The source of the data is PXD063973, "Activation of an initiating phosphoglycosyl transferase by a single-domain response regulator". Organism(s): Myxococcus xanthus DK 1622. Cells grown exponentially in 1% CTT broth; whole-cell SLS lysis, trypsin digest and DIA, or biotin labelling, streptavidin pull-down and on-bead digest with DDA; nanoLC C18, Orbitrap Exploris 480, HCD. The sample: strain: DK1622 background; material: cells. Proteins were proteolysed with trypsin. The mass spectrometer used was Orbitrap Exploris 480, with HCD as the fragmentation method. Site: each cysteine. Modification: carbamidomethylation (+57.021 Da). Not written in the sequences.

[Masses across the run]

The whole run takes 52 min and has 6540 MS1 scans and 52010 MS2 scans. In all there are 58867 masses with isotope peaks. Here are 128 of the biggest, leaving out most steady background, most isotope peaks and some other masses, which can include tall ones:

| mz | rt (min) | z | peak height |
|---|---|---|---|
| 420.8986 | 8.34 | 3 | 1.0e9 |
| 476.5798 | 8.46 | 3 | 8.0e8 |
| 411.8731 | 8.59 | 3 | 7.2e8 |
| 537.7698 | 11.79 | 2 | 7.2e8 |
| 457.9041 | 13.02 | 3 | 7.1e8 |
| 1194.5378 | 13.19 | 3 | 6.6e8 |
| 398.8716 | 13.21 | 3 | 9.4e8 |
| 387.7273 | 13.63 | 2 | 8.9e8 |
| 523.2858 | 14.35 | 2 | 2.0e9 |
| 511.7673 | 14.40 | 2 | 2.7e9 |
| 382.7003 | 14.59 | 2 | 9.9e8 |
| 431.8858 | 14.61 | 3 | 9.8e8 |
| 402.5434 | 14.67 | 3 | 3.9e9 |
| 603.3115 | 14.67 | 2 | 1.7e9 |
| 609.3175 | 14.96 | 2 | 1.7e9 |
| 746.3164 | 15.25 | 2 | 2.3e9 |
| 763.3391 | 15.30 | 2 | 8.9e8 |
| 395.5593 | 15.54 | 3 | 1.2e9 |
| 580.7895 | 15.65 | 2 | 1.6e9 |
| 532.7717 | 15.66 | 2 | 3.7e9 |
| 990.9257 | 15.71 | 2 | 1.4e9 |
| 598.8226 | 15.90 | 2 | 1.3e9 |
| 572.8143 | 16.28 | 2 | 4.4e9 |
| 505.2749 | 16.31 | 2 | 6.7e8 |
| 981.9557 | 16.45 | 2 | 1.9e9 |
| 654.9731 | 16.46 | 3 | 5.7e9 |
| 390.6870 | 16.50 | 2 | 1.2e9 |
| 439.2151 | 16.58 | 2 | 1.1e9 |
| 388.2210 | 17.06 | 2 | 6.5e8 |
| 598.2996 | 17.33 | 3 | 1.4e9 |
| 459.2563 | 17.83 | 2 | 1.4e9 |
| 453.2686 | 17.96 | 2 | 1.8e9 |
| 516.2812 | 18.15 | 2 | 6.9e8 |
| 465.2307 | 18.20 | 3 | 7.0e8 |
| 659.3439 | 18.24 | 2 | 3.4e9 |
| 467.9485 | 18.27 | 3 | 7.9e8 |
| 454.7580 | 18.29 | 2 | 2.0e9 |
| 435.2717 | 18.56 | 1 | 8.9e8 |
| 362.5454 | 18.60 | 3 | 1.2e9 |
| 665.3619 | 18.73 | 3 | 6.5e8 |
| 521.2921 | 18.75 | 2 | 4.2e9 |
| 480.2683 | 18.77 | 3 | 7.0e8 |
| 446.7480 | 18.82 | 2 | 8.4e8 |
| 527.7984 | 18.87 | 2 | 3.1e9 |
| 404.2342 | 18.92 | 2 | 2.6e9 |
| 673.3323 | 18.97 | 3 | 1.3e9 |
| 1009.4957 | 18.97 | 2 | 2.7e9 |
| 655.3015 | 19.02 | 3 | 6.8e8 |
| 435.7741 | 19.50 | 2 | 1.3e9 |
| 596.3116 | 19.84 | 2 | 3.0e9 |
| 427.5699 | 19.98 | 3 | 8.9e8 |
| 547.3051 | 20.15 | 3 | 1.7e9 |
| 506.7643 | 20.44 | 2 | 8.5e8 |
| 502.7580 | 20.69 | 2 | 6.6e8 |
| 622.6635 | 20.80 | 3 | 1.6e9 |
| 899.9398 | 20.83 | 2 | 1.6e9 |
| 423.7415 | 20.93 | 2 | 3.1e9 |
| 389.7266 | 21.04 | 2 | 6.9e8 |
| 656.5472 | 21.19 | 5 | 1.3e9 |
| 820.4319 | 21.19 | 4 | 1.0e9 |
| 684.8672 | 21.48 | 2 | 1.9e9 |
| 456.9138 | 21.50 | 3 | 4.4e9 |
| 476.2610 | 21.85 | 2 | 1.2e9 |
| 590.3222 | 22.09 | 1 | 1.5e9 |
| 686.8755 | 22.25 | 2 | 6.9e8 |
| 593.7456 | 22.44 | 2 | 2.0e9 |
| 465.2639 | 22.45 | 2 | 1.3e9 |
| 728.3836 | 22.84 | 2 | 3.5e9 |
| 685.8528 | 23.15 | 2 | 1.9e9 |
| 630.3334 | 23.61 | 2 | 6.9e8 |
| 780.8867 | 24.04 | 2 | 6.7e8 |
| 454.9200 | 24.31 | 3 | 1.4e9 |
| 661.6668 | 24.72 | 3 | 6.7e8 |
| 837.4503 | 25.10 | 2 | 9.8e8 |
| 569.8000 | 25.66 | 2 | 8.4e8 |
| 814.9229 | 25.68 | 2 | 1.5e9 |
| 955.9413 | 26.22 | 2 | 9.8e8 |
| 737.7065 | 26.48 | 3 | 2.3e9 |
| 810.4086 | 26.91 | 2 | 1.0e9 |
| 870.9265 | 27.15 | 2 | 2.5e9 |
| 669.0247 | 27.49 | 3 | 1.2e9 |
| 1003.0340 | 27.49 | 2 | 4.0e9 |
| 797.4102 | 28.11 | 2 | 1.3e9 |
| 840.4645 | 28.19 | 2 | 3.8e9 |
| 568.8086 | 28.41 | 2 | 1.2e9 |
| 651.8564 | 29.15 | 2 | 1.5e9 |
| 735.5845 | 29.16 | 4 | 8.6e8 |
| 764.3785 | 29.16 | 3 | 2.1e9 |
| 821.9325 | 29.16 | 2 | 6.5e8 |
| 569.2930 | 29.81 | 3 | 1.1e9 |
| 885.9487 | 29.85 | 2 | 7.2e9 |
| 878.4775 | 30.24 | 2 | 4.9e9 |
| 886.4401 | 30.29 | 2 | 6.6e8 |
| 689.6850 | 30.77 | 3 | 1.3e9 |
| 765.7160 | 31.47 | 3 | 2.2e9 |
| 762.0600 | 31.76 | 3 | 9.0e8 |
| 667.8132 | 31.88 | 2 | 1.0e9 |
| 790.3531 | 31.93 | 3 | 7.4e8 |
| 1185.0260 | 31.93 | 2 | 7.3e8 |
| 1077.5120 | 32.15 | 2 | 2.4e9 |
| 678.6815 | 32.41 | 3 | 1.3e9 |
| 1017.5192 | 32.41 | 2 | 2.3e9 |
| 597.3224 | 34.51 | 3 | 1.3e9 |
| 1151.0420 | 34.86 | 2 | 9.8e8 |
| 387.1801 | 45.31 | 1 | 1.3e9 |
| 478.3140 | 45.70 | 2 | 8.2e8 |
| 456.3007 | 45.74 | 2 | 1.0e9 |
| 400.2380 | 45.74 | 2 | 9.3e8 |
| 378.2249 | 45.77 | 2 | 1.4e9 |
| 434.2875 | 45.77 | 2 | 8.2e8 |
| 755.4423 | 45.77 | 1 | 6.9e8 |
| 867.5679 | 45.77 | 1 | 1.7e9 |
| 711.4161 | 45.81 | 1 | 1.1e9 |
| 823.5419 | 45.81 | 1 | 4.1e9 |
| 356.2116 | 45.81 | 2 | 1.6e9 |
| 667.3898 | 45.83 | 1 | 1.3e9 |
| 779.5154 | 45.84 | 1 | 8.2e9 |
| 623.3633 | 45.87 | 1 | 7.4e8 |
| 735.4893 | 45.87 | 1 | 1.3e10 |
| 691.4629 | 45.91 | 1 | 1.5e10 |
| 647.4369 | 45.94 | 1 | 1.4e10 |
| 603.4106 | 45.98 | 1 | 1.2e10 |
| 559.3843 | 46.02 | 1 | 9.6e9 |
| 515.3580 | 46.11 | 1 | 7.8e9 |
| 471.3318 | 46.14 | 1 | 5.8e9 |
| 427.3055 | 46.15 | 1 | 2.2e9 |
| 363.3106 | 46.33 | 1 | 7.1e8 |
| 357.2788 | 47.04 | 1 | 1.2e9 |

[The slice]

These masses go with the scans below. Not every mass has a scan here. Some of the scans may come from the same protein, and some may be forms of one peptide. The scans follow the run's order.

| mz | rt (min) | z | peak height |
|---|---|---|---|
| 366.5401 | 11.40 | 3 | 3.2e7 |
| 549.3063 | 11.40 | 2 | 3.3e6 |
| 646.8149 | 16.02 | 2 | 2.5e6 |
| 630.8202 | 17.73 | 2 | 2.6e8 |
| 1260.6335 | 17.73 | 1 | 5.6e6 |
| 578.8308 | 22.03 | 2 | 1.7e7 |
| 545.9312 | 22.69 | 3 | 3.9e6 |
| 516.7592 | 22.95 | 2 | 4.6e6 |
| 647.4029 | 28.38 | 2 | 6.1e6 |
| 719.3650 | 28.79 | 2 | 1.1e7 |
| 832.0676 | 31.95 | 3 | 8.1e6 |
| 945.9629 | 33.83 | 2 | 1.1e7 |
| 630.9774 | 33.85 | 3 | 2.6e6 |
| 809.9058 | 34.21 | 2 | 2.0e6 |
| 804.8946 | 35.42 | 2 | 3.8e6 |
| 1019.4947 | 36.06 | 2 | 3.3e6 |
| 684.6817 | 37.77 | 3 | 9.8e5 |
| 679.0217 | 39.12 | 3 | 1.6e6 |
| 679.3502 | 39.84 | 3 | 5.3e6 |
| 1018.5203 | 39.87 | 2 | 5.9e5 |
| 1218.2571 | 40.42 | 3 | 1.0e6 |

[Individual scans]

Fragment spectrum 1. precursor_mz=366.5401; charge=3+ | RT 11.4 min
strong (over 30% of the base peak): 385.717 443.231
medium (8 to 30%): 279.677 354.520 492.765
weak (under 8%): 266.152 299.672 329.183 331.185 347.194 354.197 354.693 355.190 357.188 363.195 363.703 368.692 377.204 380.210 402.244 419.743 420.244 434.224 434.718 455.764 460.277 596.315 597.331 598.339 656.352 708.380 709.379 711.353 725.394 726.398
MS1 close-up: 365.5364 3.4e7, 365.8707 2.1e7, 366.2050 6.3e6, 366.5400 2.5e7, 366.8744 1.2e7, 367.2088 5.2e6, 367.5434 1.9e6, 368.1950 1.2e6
Possible identities:
1) LVDPDRVQR - 99%
Protein: ATP-dependent protease ATPase subunit HslU (hslU, Q1D801)
Marked peaks: [(402.244, "y3"), (279.677, "y4^2"), (385.717, "y6^2"), (443.231, "y7^2"), (492.765, "y8^2"), (656.352, "y5-NH3"), (377.204, "y6-NH3^2"), (434.224, "y7-H2O^2"), (434.718, "y7-NH3^2"), (596.315, "int PDRVQ")]

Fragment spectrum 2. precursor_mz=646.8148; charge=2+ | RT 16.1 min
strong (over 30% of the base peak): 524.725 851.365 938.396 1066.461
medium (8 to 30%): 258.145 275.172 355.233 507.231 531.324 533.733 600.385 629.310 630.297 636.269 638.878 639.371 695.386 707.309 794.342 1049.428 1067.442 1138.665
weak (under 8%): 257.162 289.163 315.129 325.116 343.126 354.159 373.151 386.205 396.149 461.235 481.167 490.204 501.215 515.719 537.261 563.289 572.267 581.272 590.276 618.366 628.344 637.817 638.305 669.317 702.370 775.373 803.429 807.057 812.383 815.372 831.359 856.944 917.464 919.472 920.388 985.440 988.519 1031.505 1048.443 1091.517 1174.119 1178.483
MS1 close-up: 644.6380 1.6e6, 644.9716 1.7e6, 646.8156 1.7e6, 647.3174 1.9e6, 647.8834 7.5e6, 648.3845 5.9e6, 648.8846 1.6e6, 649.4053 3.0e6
Possible identities:
1) LLQSGSAEW[Dioxidation]NR - 90%
Protein: Pentapeptide repeat protein (MXAN_5913, Q1CZX3)
Marked peaks: [(289.163, "y2"), (507.231, "y3"), (636.269, "y4"), (707.309, "y5"), (354.159, "y5^2"), (794.342, "y6"), (851.365, "y7"), (938.396, "y8"), (1066.461, "y9"), (533.733, "y9^2"), (590.276, "y10^2"), (355.233, "b3"), (490.204, "y3-NH3"), (920.388, "y8-H2O"), (1048.443, "y9-H2O"), (1049.428, "y9-NH3"), (524.725, "y9-H2O^2"), (581.272, "y10-H2O^2"), (637.817, "p-H2O^2"), (638.305, "p-NH3^2"), (386.205, "int LQSG")]

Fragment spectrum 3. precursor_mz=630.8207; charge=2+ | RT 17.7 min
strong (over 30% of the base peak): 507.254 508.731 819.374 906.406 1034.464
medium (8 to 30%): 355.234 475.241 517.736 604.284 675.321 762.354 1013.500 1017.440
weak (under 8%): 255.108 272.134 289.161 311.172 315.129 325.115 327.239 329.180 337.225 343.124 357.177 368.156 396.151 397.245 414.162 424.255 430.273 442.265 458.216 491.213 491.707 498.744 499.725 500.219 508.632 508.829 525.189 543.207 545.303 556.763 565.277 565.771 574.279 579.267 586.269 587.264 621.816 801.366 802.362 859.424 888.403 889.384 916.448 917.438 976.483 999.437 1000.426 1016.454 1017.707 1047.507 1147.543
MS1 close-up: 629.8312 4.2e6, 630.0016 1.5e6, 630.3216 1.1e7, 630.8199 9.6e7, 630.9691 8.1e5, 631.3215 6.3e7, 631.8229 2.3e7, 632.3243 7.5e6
Compared with scan 2, this peptide measures about 31.99 Da lighter. The peaks in common include scan 2's b3 and y2. Moved by the same mass: scan 2's y3 to 475.241, y4 to 604.284, y5 to 675.321, y6 to 762.354, y7 to 819.374.
Possible identities:
1) LLQSGSAEWNR - 99%
Protein: Pentapeptide repeat protein (MXAN_5913, Q1CZX3)
Marked peaks: [(289.161, "y2"), (475.241, "y3"), (604.284, "y4"), (675.321, "y5"), (762.354, "y6"), (819.374, "y7"), (906.406, "y8"), (1034.464, "y9"), (517.736, "y9^2"), (1147.543, "y10"), (574.279, "y10^2"), (355.234, "b3"), (442.265, "b4"), (272.134, "y2-NH3"), (458.216, "y3-NH3"), (586.269, "y4-H2O"), (801.366, "y7-H2O"), (888.403, "y8-H2O"), (889.384, "y8-NH3"), (1016.454, "y9-H2O"), (1017.440, "y9-NH3"), (508.731, "y9-H2O^2"), (565.277, "y10-H2O^2"), (337.225, "b3-H2O"), (424.255, "b4-H2O"), (327.239, "a3"), (621.816, "p-H2O^2"), (311.172, "int LQS-H2O"), (329.180, "int LQS")]

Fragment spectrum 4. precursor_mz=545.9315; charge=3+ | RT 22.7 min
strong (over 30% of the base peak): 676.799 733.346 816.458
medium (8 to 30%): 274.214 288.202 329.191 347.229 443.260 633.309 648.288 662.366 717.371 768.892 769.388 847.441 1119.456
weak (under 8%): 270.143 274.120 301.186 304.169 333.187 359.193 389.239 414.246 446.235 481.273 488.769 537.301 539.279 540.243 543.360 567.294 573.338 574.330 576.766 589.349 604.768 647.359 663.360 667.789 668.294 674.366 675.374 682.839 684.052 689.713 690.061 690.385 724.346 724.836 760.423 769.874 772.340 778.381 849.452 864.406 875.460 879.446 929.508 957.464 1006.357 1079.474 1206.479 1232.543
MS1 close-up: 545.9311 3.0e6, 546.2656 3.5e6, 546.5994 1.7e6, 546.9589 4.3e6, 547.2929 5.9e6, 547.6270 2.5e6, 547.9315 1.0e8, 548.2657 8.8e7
Possible identities:
1) GLIGSEWDRCDLSK - 99%
Protein: Pentapeptide repeat protein (MXAN_5913, Q1CZX3)
Marked peaks: [(347.229, "y3"), (778.381, "y6"), (1079.474, "y8"), (540.243, "y8^2"), (604.768, "y9^2"), (648.288, "y10^2"), (676.799, "y11^2"), (733.346, "y12^2"), (667.789, "y11-H2O^2"), (668.294, "y11-NH3^2"), (724.346, "y12-H2O^2"), (724.836, "y12-NH3^2"), (539.279, "b6-H2O")]

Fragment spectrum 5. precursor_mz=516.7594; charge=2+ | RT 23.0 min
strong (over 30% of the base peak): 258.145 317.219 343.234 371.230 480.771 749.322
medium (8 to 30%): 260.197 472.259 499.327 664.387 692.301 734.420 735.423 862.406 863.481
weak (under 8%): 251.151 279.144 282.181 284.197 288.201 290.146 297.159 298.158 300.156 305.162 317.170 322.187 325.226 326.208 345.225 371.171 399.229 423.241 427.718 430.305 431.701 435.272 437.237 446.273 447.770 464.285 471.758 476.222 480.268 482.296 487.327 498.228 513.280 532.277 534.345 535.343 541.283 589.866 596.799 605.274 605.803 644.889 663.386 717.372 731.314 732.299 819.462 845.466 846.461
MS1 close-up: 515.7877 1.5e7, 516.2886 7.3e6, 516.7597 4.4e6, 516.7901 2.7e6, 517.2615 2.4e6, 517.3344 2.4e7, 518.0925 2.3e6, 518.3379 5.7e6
Possible identities:
1) GLIGSEWDR - 99%
Protein: Pentapeptide repeat protein (MXAN_5913, Q1CZX3)
Marked peaks: [(290.146, "y2"), (476.222, "y3"), (605.274, "y4"), (692.301, "y5"), (749.322, "y6"), (862.406, "y7"), (284.197, "b3"), (731.314, "y6-H2O"), (732.299, "y6-NH3")]

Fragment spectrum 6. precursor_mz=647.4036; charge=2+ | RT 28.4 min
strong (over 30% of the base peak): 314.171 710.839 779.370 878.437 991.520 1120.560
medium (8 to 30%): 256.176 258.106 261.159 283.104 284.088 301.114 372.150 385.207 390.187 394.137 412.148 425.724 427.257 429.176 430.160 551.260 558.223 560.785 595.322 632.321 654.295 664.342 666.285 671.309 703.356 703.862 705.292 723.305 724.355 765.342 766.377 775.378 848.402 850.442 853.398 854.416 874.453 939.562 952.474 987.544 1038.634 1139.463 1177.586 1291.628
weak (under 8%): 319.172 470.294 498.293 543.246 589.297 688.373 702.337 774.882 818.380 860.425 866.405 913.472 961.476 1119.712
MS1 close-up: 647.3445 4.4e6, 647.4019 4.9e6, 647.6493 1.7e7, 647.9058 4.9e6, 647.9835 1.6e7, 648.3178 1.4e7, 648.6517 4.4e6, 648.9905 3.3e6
Possible identities:
1) VRVPEALQLLR - 60%
Protein: ATP-dependent protease ATPase subunit HslU (hslU, Q1D801), if the peptide is right
Marked peaks: [(939.562, "y8"), (1038.634, "y9"), (256.176, "b2")]

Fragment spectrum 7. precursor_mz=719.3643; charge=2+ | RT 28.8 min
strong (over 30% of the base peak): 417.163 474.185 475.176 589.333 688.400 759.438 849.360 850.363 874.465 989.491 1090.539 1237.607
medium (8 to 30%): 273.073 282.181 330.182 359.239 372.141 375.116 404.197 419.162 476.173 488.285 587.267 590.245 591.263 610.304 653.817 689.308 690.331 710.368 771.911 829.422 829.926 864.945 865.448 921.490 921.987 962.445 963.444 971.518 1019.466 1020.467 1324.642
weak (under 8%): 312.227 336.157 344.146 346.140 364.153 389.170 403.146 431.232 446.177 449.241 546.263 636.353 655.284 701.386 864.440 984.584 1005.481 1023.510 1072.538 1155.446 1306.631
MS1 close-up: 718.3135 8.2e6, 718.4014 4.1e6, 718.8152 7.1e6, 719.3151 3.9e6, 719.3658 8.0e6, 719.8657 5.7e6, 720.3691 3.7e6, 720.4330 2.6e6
Possible identities:
1) LSFTDDAVTELAR - 99%
Protein: ATP-dependent protease ATPase subunit HslU (hslU, Q1D801)
Marked peaks: [(359.239, "y3"), (488.285, "y4"), (589.333, "y5"), (688.400, "y6"), (759.438, "y7"), (874.465, "y8"), (989.491, "y9"), (1090.539, "y10"), (1237.607, "y11"), (1324.642, "y12"), (449.241, "b4"), (1072.538, "y10-H2O"), (610.304, "y11-H2O^2"), (1306.631, "y12-H2O"), (653.817, "y12-H2O^2"), (330.182, "b3-H2O"), (431.232, "b4-H2O"), (336.157, "int SFT"), (346.140, "int FTD-H2O"), (364.153, "int FTD"), (403.146, "int TDDA")]

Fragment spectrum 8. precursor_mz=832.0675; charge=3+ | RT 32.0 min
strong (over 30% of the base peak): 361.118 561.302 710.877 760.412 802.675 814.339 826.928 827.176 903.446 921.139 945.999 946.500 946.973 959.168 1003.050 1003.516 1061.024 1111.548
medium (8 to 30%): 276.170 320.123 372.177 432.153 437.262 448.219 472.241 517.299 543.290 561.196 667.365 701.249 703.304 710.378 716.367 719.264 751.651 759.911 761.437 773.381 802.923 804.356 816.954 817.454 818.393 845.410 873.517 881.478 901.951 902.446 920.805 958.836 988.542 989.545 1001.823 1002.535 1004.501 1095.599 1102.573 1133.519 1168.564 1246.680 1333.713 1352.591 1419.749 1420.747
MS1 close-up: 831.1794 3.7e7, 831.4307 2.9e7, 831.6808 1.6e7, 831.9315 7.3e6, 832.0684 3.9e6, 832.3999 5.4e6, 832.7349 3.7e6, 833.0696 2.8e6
Possible identities:
1) SANTDLSGLGLIGSEWDRCDLSK - 90%
Protein: Pentapeptide repeat protein (MXAN_5913, Q1CZX3)
Marked peaks: [(1352.591, "y11"), (818.393, "y14^2"), (903.446, "y16^2"), (946.973, "y17^2"), (1003.516, "y18^2"), (1061.024, "y19^2"), (1111.548, "y20^2"), (1168.564, "y21^2")]

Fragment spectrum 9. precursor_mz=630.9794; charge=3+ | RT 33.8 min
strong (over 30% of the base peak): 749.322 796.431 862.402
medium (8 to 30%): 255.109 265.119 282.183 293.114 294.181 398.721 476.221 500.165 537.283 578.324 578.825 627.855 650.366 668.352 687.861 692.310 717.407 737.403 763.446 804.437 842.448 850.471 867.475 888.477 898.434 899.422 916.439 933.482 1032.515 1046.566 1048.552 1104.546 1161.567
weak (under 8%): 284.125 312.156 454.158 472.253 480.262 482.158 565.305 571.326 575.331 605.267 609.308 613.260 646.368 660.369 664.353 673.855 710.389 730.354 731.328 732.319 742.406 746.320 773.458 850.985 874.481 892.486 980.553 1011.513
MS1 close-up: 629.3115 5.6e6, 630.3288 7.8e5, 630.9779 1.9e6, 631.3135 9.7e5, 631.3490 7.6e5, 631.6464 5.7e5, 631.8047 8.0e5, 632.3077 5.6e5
Compared with scan 5, this peptide measures about 858.41 Da heavier. The peaks in common include that scan's y3, y4, y5, y6 and y7.
Possible identities:
1) SANTDLSGLGLIGSEWDR - 90%
Protein: Pentapeptide repeat protein (MXAN_5913, Q1CZX3)
Marked peaks: [(476.221, "y3"), (605.267, "y4"), (692.310, "y5"), (749.322, "y6"), (862.402, "y7"), (1032.515, "y9"), (746.320, "b8"), (916.439, "b10"), (255.109, "b3-H2O"), (898.434, "b10-H2O"), (899.422, "b10-NH3"), (1011.513, "b11-H2O")]

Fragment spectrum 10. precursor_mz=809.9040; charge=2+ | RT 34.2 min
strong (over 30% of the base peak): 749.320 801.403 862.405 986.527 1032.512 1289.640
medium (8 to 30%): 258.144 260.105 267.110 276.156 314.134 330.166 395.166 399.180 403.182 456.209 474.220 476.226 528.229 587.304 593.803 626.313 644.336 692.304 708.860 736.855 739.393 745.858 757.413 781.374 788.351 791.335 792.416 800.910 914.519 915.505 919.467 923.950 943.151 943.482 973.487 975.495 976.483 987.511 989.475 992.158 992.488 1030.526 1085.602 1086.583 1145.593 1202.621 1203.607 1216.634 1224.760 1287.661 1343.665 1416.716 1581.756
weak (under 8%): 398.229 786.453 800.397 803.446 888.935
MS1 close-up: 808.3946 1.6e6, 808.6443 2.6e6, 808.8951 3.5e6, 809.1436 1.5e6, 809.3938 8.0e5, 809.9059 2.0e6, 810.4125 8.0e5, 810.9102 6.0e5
Against scan 9, the neutral mass is about 272.12 Da lighter. Shared peaks include scan 9's y3, y5, y6, y7 and y9.
Possible identities:
1) TDLSGLGLIGSEWDR - 99%
Protein: Pentapeptide repeat protein (MXAN_5913, Q1CZX3)
Marked peaks: [(476.226, "y3"), (692.304, "y5"), (749.320, "y6"), (862.405, "y7"), (975.495, "y8"), (1032.512, "y9"), (1145.593, "y10"), (1202.621, "y11"), (1289.640, "y12"), (330.166, "b3"), (474.220, "b5"), (587.304, "b6"), (757.413, "b8"), (456.209, "b5-H2O"), (626.313, "b7-H2O"), (739.393, "b8-H2O"), (800.910, "p-H2O^2"), (801.403, "p-NH3^2"), (258.144, "int LSG")]

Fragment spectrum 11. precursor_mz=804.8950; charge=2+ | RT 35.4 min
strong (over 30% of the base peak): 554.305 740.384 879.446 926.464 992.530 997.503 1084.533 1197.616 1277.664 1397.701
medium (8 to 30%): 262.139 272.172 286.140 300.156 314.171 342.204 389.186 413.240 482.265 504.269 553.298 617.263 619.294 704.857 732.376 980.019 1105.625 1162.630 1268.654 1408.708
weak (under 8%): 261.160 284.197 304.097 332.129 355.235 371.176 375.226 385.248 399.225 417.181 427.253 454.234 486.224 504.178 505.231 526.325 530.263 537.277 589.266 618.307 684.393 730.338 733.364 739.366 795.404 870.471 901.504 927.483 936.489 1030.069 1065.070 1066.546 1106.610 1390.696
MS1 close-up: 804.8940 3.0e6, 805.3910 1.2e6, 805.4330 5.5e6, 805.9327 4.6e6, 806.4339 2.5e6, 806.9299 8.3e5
Possible identities:
1) AEMN[Deamidated]GIIFIDEIDK - 99%
Protein: ATP-dependent protease ATPase subunit HslU (hslU, Q1D801)
Marked peaks: [(262.139, "y2"), (375.226, "y3"), (504.269, "y4"), (619.294, "y5"), (732.376, "y6"), (879.446, "y7"), (992.530, "y8"), (1105.625, "y9"), (1162.630, "y10"), (1277.664, "y11"), (1408.708, "y12"), (704.857, "y12^2"), (332.129, "b3"), (504.178, "b5"), (617.263, "b6"), (730.338, "b7"), (1390.696, "y12-H2O"), (589.266, "a6"), (284.197, "int GII"), (286.140, "int N[Deamidated]GI"), (304.097, "int MN[Deamidated]G"), (399.225, "int N[Deamidated]GII"), (417.181, "int MN[Deamidated]GI"), (505.231, "int FIDE")]

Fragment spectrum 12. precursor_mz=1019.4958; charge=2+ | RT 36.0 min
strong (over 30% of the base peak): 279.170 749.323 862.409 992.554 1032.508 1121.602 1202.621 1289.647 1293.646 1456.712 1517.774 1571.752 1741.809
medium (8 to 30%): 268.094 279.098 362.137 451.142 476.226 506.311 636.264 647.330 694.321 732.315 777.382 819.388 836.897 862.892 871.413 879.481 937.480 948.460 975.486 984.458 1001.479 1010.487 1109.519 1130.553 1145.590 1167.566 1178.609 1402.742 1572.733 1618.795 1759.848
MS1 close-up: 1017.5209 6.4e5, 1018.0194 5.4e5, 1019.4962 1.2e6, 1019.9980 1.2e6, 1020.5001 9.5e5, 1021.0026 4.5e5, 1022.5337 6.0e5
Against scan 9, this peptide measures about 147.06 Da heavier. The peaks in common include that scan's y3, y6, y7 and y9.
Possible identities:
1) FSANTDLSGLGLIGSEWDR - 99%
Protein: Pentapeptide repeat protein (MXAN_5913, Q1CZX3)
Marked peaks: [(476.226, "y3"), (749.323, "y6"), (862.409, "y7"), (975.486, "y8"), (1032.508, "y9"), (1145.590, "y10"), (1202.621, "y11"), (1289.647, "y12"), (1402.742, "y13"), (1517.774, "y14"), (1618.795, "y15"), (636.264, "b6"), (732.315, "b7-NH3"), (1010.487, "p-H2O^2")]

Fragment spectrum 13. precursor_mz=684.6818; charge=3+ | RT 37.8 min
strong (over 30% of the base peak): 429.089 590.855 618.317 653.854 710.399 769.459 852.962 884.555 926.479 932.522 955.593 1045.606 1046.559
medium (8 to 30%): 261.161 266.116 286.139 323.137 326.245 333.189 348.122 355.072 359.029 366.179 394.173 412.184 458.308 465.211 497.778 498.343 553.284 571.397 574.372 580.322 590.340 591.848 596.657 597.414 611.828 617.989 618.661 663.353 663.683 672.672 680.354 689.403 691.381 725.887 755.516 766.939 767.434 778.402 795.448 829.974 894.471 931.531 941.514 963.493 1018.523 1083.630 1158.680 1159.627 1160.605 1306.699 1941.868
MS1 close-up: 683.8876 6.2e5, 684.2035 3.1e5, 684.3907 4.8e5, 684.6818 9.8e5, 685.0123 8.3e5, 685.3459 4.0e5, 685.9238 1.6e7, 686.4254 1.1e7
Possible identities:
1) AEM[Oxidation]N[Deamidated]GIIFIDEIDKIASR - 90%
Protein: ATP-dependent protease ATPase subunit HslU (hslU, Q1D801)
Marked peaks: [(333.189, "y3"), (574.372, "y5"), (689.403, "y6"), (931.531, "y8"), (1046.559, "y9"), (1159.627, "y10"), (580.322, "y10^2"), (1306.699, "y11"), (653.854, "y11^2"), (710.399, "y12^2"), (766.939, "y13^2"), (795.448, "y14^2"), (852.962, "y15^2"), (926.479, "y16^2"), (617.989, "y16^3"), (348.122, "b3"), (663.353, "p-CH4SO^3"), (286.139, "int N[Deamidated]GI"), (663.683, "p-CH4SO^3 iso1"), (767.434, "y13^2 iso1")]

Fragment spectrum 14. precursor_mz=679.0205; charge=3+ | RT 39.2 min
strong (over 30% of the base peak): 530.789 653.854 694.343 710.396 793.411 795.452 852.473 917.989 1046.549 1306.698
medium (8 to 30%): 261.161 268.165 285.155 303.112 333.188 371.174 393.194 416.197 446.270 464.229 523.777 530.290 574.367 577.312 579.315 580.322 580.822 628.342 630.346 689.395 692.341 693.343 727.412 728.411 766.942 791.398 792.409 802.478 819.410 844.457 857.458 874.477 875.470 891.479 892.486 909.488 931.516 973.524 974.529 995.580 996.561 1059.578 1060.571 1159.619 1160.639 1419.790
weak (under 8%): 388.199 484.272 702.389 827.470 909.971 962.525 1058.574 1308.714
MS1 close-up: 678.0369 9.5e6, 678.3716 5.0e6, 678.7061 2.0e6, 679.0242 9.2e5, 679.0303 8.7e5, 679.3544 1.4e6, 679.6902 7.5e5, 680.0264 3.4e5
Relative to scan 13, the neutral mass is about 16.98 Da lighter. Shared peaks include scan 13's y8, y9, y10^2, y11, y11^2, y12^2, y13^2 and y14^2. Shifted by that mass, divided by the ion's charge: scan 13's y16^2 to 917.989.
Possible identities:
1) AEMNGIIFIDEIDKIASR - 99%
Protein: ATP-dependent protease ATPase subunit HslU (hslU, Q1D801)
Marked peaks: [(333.188, "y3"), (446.270, "y4"), (574.367, "y5"), (689.395, "y6"), (802.478, "y7"), (931.516, "y8"), (1046.549, "y9"), (523.777, "y9^2"), (580.322, "y10^2"), (1306.698, "y11"), (653.854, "y11^2"), (1419.790, "y12"), (710.396, "y12^2"), (766.942, "y13^2"), (795.452, "y14^2"), (852.473, "y15^2"), (917.989, "y16^2"), (261.161, "int IF"), (285.155, "int NGI"), (303.112, "int MNG"), (416.197, "int MNGI"), (580.822, "y10^2 iso1")]
Likely co-fragmented peptide: VLLQDFTGVPAVVDLAAM[Oxidation]R (3+, m/z 677.70): y3 393.194, y4 464.229, y5 577.312, y6 692.341

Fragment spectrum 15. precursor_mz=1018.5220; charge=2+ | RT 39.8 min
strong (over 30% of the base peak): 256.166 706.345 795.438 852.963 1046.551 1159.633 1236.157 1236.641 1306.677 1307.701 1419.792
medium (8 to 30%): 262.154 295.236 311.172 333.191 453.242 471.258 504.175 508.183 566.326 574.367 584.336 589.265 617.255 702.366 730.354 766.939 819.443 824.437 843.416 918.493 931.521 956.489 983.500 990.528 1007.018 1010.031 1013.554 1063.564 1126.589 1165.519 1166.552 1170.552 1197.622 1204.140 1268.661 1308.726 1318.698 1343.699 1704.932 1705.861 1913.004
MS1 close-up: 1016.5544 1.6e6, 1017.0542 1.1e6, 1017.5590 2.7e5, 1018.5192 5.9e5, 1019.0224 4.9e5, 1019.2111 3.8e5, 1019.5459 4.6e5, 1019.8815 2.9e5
Relative to scan 14, the neutral mass is about 0.99 Da heavier. The peaks in common include scan 14's y3, y5, y8, y9, y11, y12, y13^2 and y14^2. Moved by the same mass, divided by the ion's charge: scan 14's y15^2 to 852.963, y16^2 to 918.493.
Possible identities:
1) AEMN[Deamidated]GIIFIDEIDKIASR - 98%
Protein: ATP-dependent protease ATPase subunit HslU (hslU, Q1D801)
Marked peaks: [(262.154, "y2"), (333.191, "y3"), (574.367, "y5"), (931.521, "y8"), (1046.551, "y9"), (1159.633, "y10"), (1306.677, "y11"), (1419.792, "y12"), (766.939, "y13^2"), (795.438, "y14^2"), (1704.932, "y15"), (852.963, "y15^2"), (918.493, "y16^2"), (504.175, "b5"), (617.255, "b6"), (730.354, "b7"), (843.416, "b15-H2O^2"), (589.265, "a6")]

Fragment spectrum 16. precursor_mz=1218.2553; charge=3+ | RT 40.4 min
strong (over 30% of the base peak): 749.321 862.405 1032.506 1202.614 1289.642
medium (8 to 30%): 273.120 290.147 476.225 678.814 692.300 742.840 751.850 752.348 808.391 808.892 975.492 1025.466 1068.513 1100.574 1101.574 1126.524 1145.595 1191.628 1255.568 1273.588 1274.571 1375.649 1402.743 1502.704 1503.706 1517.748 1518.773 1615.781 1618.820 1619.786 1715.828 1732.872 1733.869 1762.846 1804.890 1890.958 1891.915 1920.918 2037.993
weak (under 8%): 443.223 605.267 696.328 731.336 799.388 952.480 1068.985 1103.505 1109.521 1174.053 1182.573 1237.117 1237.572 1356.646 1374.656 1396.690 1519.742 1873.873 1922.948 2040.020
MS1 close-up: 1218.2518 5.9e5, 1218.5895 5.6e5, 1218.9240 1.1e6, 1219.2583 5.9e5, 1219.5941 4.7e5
Against scan 12, this peptide measures about 1614.77 Da heavier. Recurring here: that scan's y8, y9, y10, y11, y12, y13, y14 and y15.
Possible identities:
1) SGQVATDHTGATFTQLFSANTDLSGLGLIGSEWDR - 99%
Protein: Pentapeptide repeat protein (MXAN_5913, Q1CZX3)
Marked peaks: [(290.147, "y2"), (476.225, "y3"), (605.267, "y4"), (692.300, "y5"), (749.321, "y6"), (862.405, "y7"), (975.492, "y8"), (1032.506, "y9"), (1145.595, "y10"), (1202.614, "y11"), (1289.642, "y12"), (1402.743, "y13"), (1517.748, "y14"), (1618.820, "y15"), (1732.872, "y16"), (2037.993, "y19"), (273.120, "b3"), (443.223, "b5"), (1025.466, "b11"), (1126.524, "b12"), (1273.588, "b13"), (1374.656, "b14"), (1502.704, "b15"), (751.850, "b15^2"), (1615.781, "b16"), (808.391, "b16^2"), (1762.846, "b17"), (1920.918, "b19"), (1068.513, "b21^2"), (1182.573, "b23^2"), (1715.828, "y16-NH3"), (1873.873, "y18-NH3"), (1255.568, "b13-H2O"), (678.814, "b14-H2O^2"), (742.840, "b15-H2O^2"), (799.388, "b16-H2O^2"), (1174.053, "b23-NH3^2"), (752.348, "b15^2 iso1"), (808.892, "b16^2 iso1"), (1375.649, "b14 iso1"), (1503.706, "b15 iso1"), (1733.869, "y16 iso1")]

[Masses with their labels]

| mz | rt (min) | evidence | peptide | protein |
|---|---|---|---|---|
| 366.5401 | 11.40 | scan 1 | LVDPDRVQR | hslU |
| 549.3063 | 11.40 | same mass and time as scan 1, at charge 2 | LVDPDRVQR | hslU |
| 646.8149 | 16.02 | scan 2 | LLQSGSAEW[Dioxidation]NR | Pentapeptide repeat protein (Q1CZX3) |
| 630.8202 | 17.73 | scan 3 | LLQSGSAEWNR | Pentapeptide repeat protein (Q1CZX3) |
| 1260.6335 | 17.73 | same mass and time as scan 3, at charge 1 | LLQSGSAEWNR | Pentapeptide repeat protein (Q1CZX3) |
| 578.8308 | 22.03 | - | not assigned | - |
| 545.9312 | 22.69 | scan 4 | GLIGSEWDRCDLSK | Pentapeptide repeat protein (Q1CZX3) |
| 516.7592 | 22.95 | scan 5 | GLIGSEWDR | Pentapeptide repeat protein (Q1CZX3) |
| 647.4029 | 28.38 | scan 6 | VRVPEALQLLR (uncertain) | hslU, if the peptide is right |
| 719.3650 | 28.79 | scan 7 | LSFTDDAVTELAR | hslU |
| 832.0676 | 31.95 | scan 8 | SANTDLSGLGLIGSEWDRCDLSK | Pentapeptide repeat protein (Q1CZX3) |
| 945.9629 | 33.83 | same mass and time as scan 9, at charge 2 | SANTDLSGLGLIGSEWDR | Pentapeptide repeat protein (Q1CZX3) |
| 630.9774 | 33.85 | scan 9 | SANTDLSGLGLIGSEWDR | Pentapeptide repeat protein (Q1CZX3) |
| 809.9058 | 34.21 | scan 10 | TDLSGLGLIGSEWDR | Pentapeptide repeat protein (Q1CZX3) |
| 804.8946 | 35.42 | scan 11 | AEMN[Deamidated]GIIFIDEIDK | hslU |
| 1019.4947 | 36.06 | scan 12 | FSANTDLSGLGLIGSEWDR | Pentapeptide repeat protein (Q1CZX3) |
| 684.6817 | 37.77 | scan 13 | AEM[Oxidation]N[Deamidated]GIIFIDEIDKIASR | hslU |
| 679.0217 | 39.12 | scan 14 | AEMNGIIFIDEIDKIASR | hslU |
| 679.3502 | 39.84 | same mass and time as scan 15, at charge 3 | AEMN[Deamidated]GIIFIDEIDKIASR | hslU |
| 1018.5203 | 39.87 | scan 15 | AEMN[Deamidated]GIIFIDEIDKIASR | hslU |
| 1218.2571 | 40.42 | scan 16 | SGQVATDHTGATFTQLFSANTDLSGLGLIGSEWDR | Pentapeptide repeat protein (Q1CZX3) |

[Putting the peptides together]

- Scans 1, 7, 11, 13, 14 and 15: 4 peptides of ATP-dependent protease ATPase subunit HslU (hslU, Q1D801). These scans cover residues 246-254, 260-277 and 382-394 of its 459 residues. Scan 6 may belong here too.
- Scans 2, 3, 4, 5, 8, 9, 10, 12 and 16: 8 peptides of Pentapeptide repeat protein (MXAN_5913, Q1CZX3). These scans cover residues 24-34 and 38-77 of its 502 residues.